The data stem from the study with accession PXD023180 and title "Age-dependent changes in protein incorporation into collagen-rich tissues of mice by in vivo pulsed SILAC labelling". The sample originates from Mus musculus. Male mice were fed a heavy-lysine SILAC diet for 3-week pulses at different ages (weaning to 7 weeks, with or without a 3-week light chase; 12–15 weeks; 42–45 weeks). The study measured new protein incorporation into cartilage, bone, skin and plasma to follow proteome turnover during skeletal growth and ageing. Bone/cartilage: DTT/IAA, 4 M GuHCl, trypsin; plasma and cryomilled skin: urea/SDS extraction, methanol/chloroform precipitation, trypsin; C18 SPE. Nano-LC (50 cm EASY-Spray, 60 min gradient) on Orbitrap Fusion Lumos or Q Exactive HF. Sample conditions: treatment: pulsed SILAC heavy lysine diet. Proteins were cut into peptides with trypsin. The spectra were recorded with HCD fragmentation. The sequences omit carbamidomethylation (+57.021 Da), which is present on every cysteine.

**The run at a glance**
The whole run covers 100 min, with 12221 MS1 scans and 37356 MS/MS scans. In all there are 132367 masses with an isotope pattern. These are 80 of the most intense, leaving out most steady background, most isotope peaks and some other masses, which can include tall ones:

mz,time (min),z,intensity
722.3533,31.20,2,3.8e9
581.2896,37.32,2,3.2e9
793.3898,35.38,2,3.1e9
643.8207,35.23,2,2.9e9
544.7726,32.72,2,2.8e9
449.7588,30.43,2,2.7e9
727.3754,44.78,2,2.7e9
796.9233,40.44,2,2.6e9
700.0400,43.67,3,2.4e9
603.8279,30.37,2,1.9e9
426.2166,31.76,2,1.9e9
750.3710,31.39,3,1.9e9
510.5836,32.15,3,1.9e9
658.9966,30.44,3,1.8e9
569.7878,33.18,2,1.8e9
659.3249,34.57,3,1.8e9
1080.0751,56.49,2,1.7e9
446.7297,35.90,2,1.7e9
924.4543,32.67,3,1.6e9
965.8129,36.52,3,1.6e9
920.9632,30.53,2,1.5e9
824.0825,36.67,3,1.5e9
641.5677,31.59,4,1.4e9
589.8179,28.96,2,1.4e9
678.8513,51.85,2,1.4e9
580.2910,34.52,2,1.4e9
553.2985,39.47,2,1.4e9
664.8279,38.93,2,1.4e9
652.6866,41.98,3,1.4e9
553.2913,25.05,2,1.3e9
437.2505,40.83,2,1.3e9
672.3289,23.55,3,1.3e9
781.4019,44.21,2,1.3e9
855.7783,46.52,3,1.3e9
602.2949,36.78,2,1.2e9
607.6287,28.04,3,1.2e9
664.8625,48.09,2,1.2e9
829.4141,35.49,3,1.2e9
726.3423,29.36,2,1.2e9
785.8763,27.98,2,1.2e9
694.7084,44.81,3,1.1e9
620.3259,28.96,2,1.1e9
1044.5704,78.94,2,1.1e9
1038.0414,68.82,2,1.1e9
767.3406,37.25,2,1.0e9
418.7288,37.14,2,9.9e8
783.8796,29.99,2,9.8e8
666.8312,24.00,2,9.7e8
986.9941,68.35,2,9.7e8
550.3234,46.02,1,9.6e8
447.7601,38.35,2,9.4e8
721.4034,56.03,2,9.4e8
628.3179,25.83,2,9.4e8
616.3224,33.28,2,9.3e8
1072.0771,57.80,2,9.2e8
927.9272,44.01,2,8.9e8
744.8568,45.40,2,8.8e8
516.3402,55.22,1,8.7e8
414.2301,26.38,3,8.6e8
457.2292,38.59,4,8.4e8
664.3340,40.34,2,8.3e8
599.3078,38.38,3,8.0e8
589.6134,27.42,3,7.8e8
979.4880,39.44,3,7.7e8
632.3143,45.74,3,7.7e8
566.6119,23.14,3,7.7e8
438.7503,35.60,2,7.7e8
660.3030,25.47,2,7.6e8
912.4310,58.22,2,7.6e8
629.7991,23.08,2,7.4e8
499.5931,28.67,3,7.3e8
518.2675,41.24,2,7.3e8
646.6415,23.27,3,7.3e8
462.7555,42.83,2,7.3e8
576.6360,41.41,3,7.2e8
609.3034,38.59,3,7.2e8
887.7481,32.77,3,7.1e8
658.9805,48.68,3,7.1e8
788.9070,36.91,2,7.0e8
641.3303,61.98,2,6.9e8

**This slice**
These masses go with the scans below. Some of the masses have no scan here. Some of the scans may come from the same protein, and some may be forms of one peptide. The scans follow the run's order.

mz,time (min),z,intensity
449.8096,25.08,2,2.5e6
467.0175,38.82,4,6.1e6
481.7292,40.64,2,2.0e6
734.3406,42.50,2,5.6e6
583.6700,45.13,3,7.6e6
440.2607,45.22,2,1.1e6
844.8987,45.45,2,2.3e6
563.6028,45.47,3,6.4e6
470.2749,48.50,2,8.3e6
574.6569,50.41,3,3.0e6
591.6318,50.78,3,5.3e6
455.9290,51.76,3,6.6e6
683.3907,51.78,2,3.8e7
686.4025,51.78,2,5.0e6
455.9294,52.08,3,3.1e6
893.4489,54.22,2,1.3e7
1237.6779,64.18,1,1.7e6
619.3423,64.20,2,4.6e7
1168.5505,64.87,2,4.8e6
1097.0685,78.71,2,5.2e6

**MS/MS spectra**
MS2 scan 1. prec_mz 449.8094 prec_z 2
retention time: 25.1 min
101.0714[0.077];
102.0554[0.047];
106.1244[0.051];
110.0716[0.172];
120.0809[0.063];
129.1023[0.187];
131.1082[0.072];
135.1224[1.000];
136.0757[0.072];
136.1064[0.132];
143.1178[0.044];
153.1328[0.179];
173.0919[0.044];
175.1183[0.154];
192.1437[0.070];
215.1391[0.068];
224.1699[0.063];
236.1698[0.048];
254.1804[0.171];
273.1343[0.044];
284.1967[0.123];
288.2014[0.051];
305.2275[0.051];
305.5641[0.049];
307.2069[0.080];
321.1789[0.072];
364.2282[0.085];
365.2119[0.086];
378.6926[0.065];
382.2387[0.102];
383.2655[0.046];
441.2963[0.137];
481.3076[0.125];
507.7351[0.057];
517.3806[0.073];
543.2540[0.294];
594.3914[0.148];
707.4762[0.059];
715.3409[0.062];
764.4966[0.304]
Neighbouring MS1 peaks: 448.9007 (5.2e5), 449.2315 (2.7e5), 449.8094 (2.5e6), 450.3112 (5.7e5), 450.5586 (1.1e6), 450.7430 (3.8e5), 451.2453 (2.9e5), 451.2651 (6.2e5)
Labelled peaks:
ion	m/z
y1	153.1328
y4	481.3076
y5	594.3914
y6	707.4762
y7	764.4966
b2	192.1437
b3	305.2275
y1-H2O	135.1224
y1-NH3	136.1064
b2-NH3	175.1183
b3-NH3	288.2014
parent-NH3^2	441.2963
int. GIL	284.1967
immonium Q	101.0714
Peptide call: K(+6.02)GILQSLK(+6.02) [0.99]

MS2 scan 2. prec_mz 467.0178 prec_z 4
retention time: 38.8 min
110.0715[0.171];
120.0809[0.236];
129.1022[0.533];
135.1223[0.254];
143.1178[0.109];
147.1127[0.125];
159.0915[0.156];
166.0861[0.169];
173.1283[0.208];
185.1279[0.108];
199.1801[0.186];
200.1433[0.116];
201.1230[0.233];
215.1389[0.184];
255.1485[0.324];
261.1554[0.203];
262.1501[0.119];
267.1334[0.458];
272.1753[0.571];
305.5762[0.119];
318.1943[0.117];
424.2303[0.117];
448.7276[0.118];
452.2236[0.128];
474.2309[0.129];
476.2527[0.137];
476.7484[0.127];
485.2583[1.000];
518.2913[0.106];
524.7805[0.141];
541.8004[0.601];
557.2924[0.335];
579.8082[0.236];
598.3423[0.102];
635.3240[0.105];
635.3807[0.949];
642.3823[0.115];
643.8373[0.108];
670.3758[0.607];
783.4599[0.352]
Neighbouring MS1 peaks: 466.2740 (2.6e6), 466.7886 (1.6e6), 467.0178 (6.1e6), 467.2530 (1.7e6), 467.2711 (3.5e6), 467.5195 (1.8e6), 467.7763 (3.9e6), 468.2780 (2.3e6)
Labelled peaks:
ion	m/z
y1	147.1127
y2	261.1554
y4	518.2913
y9^2	485.2583
y10^2	541.8004
y11^2	598.3423
b5	557.2924
b6	670.3758
b7	783.4599
y1-H2O	129.1022
y9-H2O^2	476.2527
y9-NH3^2	476.7484
a6	642.3823
immonium H	110.0715
Peptide call: KGLEELLIGGSHLKENK [0.90]

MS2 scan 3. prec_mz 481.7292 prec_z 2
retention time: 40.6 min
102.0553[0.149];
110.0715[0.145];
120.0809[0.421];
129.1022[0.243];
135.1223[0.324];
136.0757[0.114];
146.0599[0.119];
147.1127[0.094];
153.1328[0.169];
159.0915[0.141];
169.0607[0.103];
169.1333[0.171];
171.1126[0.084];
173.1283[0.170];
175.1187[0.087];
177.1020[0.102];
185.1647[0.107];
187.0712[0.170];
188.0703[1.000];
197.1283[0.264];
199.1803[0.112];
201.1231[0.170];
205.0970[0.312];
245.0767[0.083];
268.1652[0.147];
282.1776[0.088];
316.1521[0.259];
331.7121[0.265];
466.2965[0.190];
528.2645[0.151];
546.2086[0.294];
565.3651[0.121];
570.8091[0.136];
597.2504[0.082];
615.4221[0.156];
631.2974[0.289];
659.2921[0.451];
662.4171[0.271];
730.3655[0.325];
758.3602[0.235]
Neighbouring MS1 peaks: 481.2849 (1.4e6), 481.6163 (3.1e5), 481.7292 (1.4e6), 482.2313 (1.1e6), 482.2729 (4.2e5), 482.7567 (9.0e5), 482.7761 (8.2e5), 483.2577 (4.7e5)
Labelled peaks:
ion	m/z
y1	205.0970
b4	546.2086
b5	659.2921
b6	758.3602
a5	631.2974
a6	730.3655
immonium W	159.0915
Peptide call: CDRNLVW [0.85]

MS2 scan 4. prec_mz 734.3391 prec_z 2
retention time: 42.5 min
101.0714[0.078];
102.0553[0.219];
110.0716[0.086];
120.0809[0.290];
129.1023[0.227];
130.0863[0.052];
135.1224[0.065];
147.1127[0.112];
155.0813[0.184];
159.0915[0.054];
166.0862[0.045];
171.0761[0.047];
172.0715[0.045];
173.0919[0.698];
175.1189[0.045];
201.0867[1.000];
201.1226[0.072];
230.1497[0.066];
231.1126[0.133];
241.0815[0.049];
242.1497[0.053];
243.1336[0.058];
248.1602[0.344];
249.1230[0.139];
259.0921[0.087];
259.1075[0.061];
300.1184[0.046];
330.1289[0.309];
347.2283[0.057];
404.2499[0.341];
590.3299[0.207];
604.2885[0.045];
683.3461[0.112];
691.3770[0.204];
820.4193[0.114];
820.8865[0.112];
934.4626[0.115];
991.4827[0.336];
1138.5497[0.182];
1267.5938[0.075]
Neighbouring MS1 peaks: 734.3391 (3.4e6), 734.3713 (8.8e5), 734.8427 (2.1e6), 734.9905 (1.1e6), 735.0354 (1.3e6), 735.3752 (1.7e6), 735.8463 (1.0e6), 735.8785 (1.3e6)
Labelled peaks:
ion	m/z
y1	147.1127
y2	248.1602
y3	347.2283
y4	404.2499
y5	590.3299
y6	691.3770
y7	820.4193
y8	934.4626
y9	991.4827
y10	1138.5497
y11	1267.5938
b2	201.0867
b3	330.1289
y1-H2O	129.1023
y1-NH3	130.0863
y2-H2O	230.1497
a2	173.0919
int. GN	172.0715
int. VT	201.1226
int. EE-H2O	241.0815
int. EE	259.0921
immonium E	102.0553
immonium F	120.0809
immonium W	159.0915
Peptide call: AEEFGNETWGVTK [0.99]

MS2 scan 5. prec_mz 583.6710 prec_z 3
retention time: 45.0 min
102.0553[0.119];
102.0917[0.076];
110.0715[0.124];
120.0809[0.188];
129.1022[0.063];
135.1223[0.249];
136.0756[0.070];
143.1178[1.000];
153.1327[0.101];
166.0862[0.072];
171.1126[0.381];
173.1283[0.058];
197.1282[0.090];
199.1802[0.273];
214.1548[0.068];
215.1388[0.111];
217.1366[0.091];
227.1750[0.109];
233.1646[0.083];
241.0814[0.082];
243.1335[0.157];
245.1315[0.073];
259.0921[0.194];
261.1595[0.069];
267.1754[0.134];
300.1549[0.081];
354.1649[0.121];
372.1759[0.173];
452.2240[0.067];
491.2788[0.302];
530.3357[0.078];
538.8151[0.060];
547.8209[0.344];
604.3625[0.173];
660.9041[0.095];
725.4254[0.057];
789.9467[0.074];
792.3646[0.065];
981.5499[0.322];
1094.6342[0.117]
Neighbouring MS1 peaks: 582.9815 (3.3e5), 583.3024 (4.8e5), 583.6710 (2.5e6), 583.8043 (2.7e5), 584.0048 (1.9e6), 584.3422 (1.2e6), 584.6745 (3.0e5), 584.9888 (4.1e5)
Labelled peaks:
ion	m/z
y1	153.1327
y2	267.1754
y4	530.3357
y9	981.5499
y9^2	491.2788
y10	1094.6342
y10^2	547.8209
y11^2	604.3625
y12^2	660.9041
y13^2	725.4254
y14^2	789.9467
b2	171.1126
b3	300.1549
y1-H2O	135.1223
y10-H2O^2	538.8151
a2	143.1178
int. LL-CO	199.1802
int. LE-CO	215.1388
int. LL	227.1750
int. EE-H2O	241.0814
int. LE	243.1335
int. EE	259.0921
int. LEE-H2O	354.1649
int. LEE	372.1759
immonium E	102.0553
immonium H	110.0715
Peptide call: GLEELLIGGSHLK(+6.02)ENK(+6.02) [0.99]

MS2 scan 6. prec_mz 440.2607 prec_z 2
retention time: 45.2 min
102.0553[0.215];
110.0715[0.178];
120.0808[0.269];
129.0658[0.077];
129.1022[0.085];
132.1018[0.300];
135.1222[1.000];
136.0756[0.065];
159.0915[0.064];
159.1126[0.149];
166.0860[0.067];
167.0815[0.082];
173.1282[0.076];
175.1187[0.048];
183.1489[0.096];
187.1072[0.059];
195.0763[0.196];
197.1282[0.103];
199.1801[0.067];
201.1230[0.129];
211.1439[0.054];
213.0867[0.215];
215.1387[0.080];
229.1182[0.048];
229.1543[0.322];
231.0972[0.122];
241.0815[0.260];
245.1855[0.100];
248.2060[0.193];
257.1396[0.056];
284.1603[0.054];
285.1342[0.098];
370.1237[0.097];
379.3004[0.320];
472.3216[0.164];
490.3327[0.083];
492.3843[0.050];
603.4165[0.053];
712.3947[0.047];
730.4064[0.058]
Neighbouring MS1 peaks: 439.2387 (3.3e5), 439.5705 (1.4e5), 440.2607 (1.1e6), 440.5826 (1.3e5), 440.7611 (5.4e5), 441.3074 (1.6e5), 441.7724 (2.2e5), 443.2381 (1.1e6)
Labelled peaks:
ion	m/z
y3	379.3004
y1-H2O	135.1222
y2-H2O	248.2060
y4-H2O	490.3327
y5-H2O	603.4165
b2-H2O	241.0815
a1	102.0553
a2	231.0972
Peptide call: EELELLK(+6.02) [0.35]

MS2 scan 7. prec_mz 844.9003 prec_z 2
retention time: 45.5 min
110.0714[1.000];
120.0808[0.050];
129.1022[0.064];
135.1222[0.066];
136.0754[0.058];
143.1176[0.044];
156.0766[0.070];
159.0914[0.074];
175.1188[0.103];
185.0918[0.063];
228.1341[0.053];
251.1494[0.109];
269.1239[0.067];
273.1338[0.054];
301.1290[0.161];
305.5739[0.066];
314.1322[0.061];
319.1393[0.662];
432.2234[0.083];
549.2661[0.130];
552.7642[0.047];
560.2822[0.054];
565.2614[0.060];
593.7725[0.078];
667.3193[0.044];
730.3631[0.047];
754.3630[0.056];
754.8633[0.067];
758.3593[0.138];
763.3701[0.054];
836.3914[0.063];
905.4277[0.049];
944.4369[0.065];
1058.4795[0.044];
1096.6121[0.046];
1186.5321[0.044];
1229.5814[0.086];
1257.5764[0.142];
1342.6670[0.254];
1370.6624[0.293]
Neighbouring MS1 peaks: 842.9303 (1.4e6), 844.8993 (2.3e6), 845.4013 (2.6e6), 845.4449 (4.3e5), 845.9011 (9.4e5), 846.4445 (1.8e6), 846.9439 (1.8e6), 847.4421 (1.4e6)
Labelled peaks:
ion	m/z
y2	319.1393
y3	432.2234
y5	560.2822
b6	758.3593
b7	944.4369
b8	1058.4795
b9^2	565.2614
b10	1186.5321
b10^2	593.7725
b11	1257.5764
b12	1370.6624
b13^2	754.3630
y2-H2O	301.1290
a6	730.3631
a11	1229.5814
a12	1342.6670
parent-NH3^2	836.3914
int. NL	228.1341
int. LH	251.1494
immonium H	110.0714
immonium Y	136.0754
immonium W	159.0914
b13^2 iso1	754.8633
Peptide call: CDRNLVWNAGALHY [0.99]

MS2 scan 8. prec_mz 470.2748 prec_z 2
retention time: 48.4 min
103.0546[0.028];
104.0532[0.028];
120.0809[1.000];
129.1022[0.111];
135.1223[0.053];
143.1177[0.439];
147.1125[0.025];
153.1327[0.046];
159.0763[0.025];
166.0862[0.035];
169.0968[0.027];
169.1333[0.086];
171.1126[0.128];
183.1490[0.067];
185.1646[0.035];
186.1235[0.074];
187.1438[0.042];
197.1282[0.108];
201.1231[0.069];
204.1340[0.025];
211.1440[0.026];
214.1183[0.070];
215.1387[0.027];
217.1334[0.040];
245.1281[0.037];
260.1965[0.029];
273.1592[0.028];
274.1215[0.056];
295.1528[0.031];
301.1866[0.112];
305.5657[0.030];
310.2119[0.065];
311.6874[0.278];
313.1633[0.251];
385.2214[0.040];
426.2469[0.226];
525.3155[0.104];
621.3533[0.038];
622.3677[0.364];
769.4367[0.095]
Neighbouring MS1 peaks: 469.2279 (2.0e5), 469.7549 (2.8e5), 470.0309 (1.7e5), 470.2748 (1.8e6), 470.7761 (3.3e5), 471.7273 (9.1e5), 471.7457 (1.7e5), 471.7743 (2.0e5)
Labelled peaks:
ion	m/z
y1	153.1327
y2	313.1633
y3	426.2469
y4	525.3155
y5	622.3677
y5^2	311.6874
y6	769.4367
y6^2	385.2214
b2	171.1126
y1-H2O	135.1223
y2-H2O	295.1528
a2	143.1177
int. PV-CO	169.1333
int. PV	197.1282
int. FP-CO	217.1334
int. FP	245.1281
int. LC	274.1215
int. PVL	310.2119
immonium F	120.0809
Peptide call: GIFPVLCK(+6.02) [0.99]

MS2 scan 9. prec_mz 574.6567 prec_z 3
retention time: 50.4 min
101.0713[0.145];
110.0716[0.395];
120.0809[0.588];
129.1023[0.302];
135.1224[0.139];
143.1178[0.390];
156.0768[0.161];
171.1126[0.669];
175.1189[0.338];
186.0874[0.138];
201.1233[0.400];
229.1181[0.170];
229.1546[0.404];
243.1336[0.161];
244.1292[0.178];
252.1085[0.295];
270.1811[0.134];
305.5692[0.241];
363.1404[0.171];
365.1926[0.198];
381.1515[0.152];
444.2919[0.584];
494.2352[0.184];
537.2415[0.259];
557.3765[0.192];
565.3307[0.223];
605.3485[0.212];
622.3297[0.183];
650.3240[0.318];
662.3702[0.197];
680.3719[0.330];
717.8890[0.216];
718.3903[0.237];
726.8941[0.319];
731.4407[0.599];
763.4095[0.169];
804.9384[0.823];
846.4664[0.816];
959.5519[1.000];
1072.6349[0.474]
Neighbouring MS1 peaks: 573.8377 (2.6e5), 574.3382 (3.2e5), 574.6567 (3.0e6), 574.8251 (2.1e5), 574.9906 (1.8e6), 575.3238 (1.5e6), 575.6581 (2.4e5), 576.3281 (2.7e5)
Labelled peaks:
ion	m/z
y1	175.1189
y4	444.2919
y5	557.3765
y7	731.4407
y8	846.4664
y9	959.5519
y10	1072.6349
y11^2	605.3485
y13^2	662.3702
y14^2	726.8941
y16^2	804.9384
b2	171.1126
b3	270.1811
b7	650.3240
b8	763.4095
b15^2	717.8890
a2	143.1178
a7	622.3297
int. SL	201.1233
int. VE	229.1181
int. GGH	252.1085
int. GGHL	365.1926
int. EGGH	381.1515
immonium H	110.0716
b15^2 iso1	718.3903
Peptide call: IGVEGGHLIDSSLGVLR [0.99]

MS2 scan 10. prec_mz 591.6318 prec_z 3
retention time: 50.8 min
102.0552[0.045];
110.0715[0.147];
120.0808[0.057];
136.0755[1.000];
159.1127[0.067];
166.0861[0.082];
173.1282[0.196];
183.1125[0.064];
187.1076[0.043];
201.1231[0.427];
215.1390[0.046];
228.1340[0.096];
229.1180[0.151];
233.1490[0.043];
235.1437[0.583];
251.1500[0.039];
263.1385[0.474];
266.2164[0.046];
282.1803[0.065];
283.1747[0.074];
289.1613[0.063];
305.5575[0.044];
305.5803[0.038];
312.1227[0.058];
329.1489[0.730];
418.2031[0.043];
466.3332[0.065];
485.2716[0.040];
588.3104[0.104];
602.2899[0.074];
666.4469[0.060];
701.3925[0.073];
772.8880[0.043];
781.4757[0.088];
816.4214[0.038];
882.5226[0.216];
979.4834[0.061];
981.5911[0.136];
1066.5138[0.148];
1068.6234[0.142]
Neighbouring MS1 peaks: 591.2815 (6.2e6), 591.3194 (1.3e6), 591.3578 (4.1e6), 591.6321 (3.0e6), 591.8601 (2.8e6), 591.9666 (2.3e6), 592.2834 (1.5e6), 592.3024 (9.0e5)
Labelled peaks:
ion	m/z
y2	289.1613
y3	418.2031
y5	588.3104
y6	701.3925
y7	816.4214
y8	979.4834
y9	1066.5138
y10^2	602.2899
y13^2	772.8880
b2	229.1180
a2	201.1231
immonium E	102.0552
immonium H	110.0715
immonium Y	136.0755
Peptide call: VELDLHSYDLGIENR [0.99]

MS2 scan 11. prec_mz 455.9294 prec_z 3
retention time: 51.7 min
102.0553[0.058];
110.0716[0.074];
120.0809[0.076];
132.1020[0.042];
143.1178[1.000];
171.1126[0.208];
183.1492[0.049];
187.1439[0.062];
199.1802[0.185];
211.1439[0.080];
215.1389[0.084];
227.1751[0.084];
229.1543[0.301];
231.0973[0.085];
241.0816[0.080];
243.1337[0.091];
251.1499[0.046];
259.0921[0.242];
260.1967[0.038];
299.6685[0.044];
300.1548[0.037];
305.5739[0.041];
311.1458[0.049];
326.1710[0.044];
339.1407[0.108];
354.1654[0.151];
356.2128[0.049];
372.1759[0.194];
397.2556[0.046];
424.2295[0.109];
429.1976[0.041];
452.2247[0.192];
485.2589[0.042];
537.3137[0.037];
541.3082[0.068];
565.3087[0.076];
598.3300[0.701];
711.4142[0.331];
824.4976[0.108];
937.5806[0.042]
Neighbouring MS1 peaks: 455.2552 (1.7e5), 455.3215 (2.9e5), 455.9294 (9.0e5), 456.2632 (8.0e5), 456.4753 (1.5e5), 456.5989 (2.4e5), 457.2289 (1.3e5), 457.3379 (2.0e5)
Against scan 5, this peptide measures about 383.22 Da lighter. The peaks in common include that scan's b2 and b3. Moved by the same mass, divided by the ion's charge: scan 5's y9 to 598.3300 (y6 here), y9^2 to 299.6685 (y6^2 here), y10 to 711.4142 (y7 here), y10^2 to 356.2128 (y7^2 here).
Labelled peaks:
ion	m/z
y2	260.1967
y3	397.2556
y5	541.3082
y6	598.3300
y6^2	299.6685
y7	711.4142
y7^2	356.2128
y8	824.4976
y9	937.5806
b2	171.1126
b3	300.1548
b4	429.1976
a2	143.1178
int. LL-CO	199.1802
int. LE-CO	215.1389
int. LL	227.1751
int. EE-CO	231.0973
int. EE-H2O	241.0816
int. LE	243.1337
int. HL	251.1499
int. EE	259.0921
int. GGSH	339.1407
int. LEE-H2O	354.1654
int. LEE	372.1759
int. LEEL	485.2589
immonium E	102.0553
immonium H	110.0716
Peptide call: GLEELLIGGSHLK [0.99]

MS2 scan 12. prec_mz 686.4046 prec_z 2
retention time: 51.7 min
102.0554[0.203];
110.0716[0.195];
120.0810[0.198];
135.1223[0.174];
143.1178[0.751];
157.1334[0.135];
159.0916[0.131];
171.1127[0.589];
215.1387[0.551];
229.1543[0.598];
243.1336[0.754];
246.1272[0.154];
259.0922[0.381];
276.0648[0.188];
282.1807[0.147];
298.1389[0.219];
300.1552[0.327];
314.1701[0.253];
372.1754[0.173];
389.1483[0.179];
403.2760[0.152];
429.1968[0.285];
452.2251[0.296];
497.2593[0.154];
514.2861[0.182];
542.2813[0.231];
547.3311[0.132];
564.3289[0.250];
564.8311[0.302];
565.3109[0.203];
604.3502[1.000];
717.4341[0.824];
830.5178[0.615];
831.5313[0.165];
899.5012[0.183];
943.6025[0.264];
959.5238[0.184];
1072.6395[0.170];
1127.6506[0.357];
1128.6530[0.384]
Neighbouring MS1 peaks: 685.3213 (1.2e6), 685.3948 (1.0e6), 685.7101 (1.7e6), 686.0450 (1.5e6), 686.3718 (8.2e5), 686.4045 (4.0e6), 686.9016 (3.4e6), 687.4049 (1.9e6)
Compared with scan 11, the neutral mass is about 6.03 Da heavier. Recurring here: that scan's b2, b3 and b4. Moved by the same mass: that scan's y3 to 403.2760, y5 to 547.3311, y6 to 604.3502, y7 to 717.4341, y8 to 830.5178.
Labelled peaks:
ion	m/z
y3	403.2760
y5	547.3311
y6	604.3502
y7	717.4341
y8	830.5178
y9	943.6025
y10	1072.6395
b2	171.1127
b3	300.1552
b4	429.1968
b5	542.2813
y1-H2O	135.1223
a2	143.1178
a5	514.2861
int. LE-CO	215.1387
int. LE	243.1336
int. EE	259.0922
int. LEE	372.1754
immonium E	102.0554
immonium H	110.0716
Peptide call: GLEELLIGGSHLK(+6.02) [0.90]

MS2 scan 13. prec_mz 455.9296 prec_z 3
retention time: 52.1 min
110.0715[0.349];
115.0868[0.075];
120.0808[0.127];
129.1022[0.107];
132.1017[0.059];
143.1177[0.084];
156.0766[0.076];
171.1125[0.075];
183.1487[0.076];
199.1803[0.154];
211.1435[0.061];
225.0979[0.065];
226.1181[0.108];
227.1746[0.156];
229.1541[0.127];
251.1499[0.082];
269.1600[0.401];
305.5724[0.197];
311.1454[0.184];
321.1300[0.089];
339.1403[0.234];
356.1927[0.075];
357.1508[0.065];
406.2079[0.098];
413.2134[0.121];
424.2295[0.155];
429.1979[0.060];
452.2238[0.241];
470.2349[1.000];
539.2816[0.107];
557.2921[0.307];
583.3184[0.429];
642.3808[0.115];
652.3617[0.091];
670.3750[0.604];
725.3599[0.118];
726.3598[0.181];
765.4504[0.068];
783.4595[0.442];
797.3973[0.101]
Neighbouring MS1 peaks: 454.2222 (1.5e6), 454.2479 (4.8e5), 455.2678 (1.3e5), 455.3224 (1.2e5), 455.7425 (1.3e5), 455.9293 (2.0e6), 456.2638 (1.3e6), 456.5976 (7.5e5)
Relative to scan 2, this peptide measures about 499.28 Da lighter. Recurring here: scan 2's b5, b6 and b7.
Labelled peaks:
ion	m/z
y1	132.1017
y2	269.1600
y3	356.1927
y4	413.2134
y5	470.2349
y6	583.3184
b5	557.2921
b6	670.3750
b7	783.4595
y2-H2O	251.1499
y5-H2O	452.2238
b5-H2O	539.2816
b6-H2O	652.3617
b7-H2O	765.4504
a6	642.3808
int. GL-CO	143.1177
int. GL	171.1125
int. LL-CO	199.1803
int. SH	225.0979
int. LL	227.1746
int. GGSH	339.1403
int. GLEE	429.1979
immonium H	110.0715
Peptide call: KGLEELLIGGSHL [0.99]

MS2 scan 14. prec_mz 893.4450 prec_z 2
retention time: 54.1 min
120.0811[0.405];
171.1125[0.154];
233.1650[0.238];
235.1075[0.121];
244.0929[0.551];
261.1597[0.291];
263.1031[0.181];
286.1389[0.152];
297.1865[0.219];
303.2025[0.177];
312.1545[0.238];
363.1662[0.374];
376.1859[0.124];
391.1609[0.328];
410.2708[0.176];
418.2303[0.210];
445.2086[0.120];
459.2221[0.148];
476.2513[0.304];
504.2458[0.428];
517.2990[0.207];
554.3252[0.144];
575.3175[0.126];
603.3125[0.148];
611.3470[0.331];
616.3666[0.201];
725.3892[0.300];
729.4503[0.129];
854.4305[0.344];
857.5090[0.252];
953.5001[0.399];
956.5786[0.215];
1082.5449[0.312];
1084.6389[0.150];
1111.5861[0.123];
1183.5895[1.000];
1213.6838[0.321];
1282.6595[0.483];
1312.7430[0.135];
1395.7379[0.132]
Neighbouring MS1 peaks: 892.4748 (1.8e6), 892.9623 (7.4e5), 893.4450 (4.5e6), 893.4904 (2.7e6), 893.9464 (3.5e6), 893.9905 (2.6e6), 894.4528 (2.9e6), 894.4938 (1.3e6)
Labelled peaks:
ion	m/z
y3	297.1865
y4	410.2708
y6	554.3252
y7	611.3470
y8	725.3892
y9	854.4305
y10	953.5001
y11	1082.5449
y12	1183.5895
y13	1282.6595
y14	1395.7379
b3	244.0929
b4	391.1609
b5	504.2458
b6	603.3125
a4	363.1662
a5	476.2513
a6	575.3175
int. LG	171.1125
int. FL-CO	233.1650
int. DF-CO	235.1075
int. FL	261.1597
int. DF	263.1031
int. DFL	376.1859
immonium F	120.0811
Peptide call: GADFLVTEVENGGSLGSK(+6.02) [0.90]

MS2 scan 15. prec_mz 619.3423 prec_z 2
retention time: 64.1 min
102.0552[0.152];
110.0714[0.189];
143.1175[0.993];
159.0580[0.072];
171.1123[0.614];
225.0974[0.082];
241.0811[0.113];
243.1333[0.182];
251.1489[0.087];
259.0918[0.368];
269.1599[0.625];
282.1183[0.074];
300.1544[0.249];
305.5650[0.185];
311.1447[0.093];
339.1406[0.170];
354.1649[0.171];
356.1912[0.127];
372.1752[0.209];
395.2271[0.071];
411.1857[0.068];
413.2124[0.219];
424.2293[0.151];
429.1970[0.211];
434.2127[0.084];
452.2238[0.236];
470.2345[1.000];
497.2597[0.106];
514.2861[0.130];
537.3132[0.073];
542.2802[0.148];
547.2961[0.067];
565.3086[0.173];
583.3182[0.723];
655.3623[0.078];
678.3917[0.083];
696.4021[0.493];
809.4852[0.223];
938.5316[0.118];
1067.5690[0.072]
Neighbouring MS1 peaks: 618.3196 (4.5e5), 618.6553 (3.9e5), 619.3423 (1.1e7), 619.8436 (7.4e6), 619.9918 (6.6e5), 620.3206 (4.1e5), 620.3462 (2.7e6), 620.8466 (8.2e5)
Compared with scan 11, the neutral mass is about 128.10 Da lighter. Shared peaks include that scan's b2, b3 and b4. Moved by the same mass: that scan's y3 to 269.1599 (y2 here), y5 to 413.2124 (y4 here), y6 to 470.2345 (y5 here), y7 to 583.3182 (y6 here), y8 to 696.4021 (y7 here).
Labelled peaks:
ion	m/z
y2	269.1599
y3	356.1912
y4	413.2124
y5	470.2345
y6	583.3182
y7	696.4021
y8	809.4852
y9	938.5316
y10	1067.5690
b2	171.1123
b3	300.1544
b4	429.1970
b5	542.2802
b6	655.3623
y2-H2O	251.1489
y5-H2O	452.2238
y6-H2O	565.3086
y7-H2O	678.3917
b4-H2O	411.1857
a2	143.1175
a5	514.2861
int. SH	225.0974
int. EE-H2O	241.0811
int. LE	243.1333
int. EE	259.0918
int. GSH	282.1183
int. GGSH	339.1406
int. LEE-H2O	354.1649
int. LEE	372.1752
immonium E	102.0552
immonium H	110.0714
Peptide call: GLEELLIGGSHL [0.99]

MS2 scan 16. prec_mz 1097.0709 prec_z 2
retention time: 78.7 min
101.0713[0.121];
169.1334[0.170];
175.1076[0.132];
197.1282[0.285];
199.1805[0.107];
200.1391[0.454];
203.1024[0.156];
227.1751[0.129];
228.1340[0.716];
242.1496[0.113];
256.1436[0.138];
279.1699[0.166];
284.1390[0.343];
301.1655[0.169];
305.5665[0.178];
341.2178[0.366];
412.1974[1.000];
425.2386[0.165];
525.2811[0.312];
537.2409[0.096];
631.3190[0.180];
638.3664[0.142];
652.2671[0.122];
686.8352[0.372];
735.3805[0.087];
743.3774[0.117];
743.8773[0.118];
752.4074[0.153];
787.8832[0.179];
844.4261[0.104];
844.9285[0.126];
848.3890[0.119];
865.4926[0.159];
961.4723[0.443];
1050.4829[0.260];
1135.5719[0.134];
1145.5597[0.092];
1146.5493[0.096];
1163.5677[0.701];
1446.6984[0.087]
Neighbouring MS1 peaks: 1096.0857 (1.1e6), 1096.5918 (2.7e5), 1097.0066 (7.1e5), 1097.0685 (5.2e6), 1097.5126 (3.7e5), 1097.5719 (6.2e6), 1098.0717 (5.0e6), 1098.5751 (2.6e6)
Labelled peaks:
ion	m/z
y2	279.1699
b2	203.1024
b10	1050.4829
b11	1163.5677
b13	1446.6984
b14^2	787.8832
b15^2	844.4261
b11-H2O	1145.5597
b11-NH3	1146.5493
a2	175.1076
a11	1135.5719
int. LLN	341.2178
int. PWQ	412.1974
int. PVID	425.2386
int. LPWQ	525.2811
int. PWQLL	638.3664
int. PWQLLN	752.4074
immonium Q	101.0713
b15^2 iso1	844.9285
Peptide call: TTPVIDGHNDLPWQLLNLF [0.90]

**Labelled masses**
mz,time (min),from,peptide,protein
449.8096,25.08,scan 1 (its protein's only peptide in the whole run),K(+6.02)GILQSLK(+6.02),Agtpbp1 (rests on one peptide)
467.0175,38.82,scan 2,KGLEELLIGGSHLKENK,Col6a1
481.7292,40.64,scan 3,CDRNLVW,Col6a1
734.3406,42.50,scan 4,AEEFGNETWGVTK,Calr
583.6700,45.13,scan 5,GLEELLIGGSHLK(+6.02)ENK(+6.02),Col6a1
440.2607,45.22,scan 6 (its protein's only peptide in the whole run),EELELLK(+6.02) (only a guess),"Letm1, if the peptide is right (rests on one peptide)"
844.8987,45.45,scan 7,CDRNLVWNAGALHY,Col6a1
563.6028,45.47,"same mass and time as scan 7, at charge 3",CDRNLVWNAGALHY,Col6a1
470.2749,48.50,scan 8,GIFPVLCK(+6.02),Pkm
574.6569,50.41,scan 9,IGVEGGHLIDSSLGVLR,Dpep1
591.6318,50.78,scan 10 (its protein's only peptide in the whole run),VELDLHSYDLGIENR,Idh1 (rests on one peptide)
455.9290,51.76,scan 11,GLEELLIGGSHLK,Col6a1
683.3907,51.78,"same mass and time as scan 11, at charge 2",GLEELLIGGSHLK,Col6a1
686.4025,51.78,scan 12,GLEELLIGGSHLK(+6.02),Col6a1
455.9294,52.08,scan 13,KGLEELLIGGSHL,Col6a1
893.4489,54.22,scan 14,GADFLVTEVENGGSLGSK(+6.02),Pkm
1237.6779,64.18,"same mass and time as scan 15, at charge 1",GLEELLIGGSHL,Col6a1
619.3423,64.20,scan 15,GLEELLIGGSHL,Col6a1
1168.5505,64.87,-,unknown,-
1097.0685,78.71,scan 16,TTPVIDGHNDLPWQLLNLF,Dpep1

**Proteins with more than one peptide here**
- Scans 2, 3, 5, 7, 11, 12, 13 and 15: 7 peptides of Collagen alpha-1(VI) chain (Col6a1, Q04857). These scans cover residues 79-92 and 134-150 of its 1025 residues.
- Scans 8 and 14: 2 peptides of Pyruvate kinase PKM (Pkm, P52480). These scans cover residues 189-206 and 468-475 of its 531 residues.
- Scans 9 and 16: 2 peptides of Dipeptidase 1 (Dpep1, P31428). These scans cover residues 29-47 and 138-154 of its 410 residues.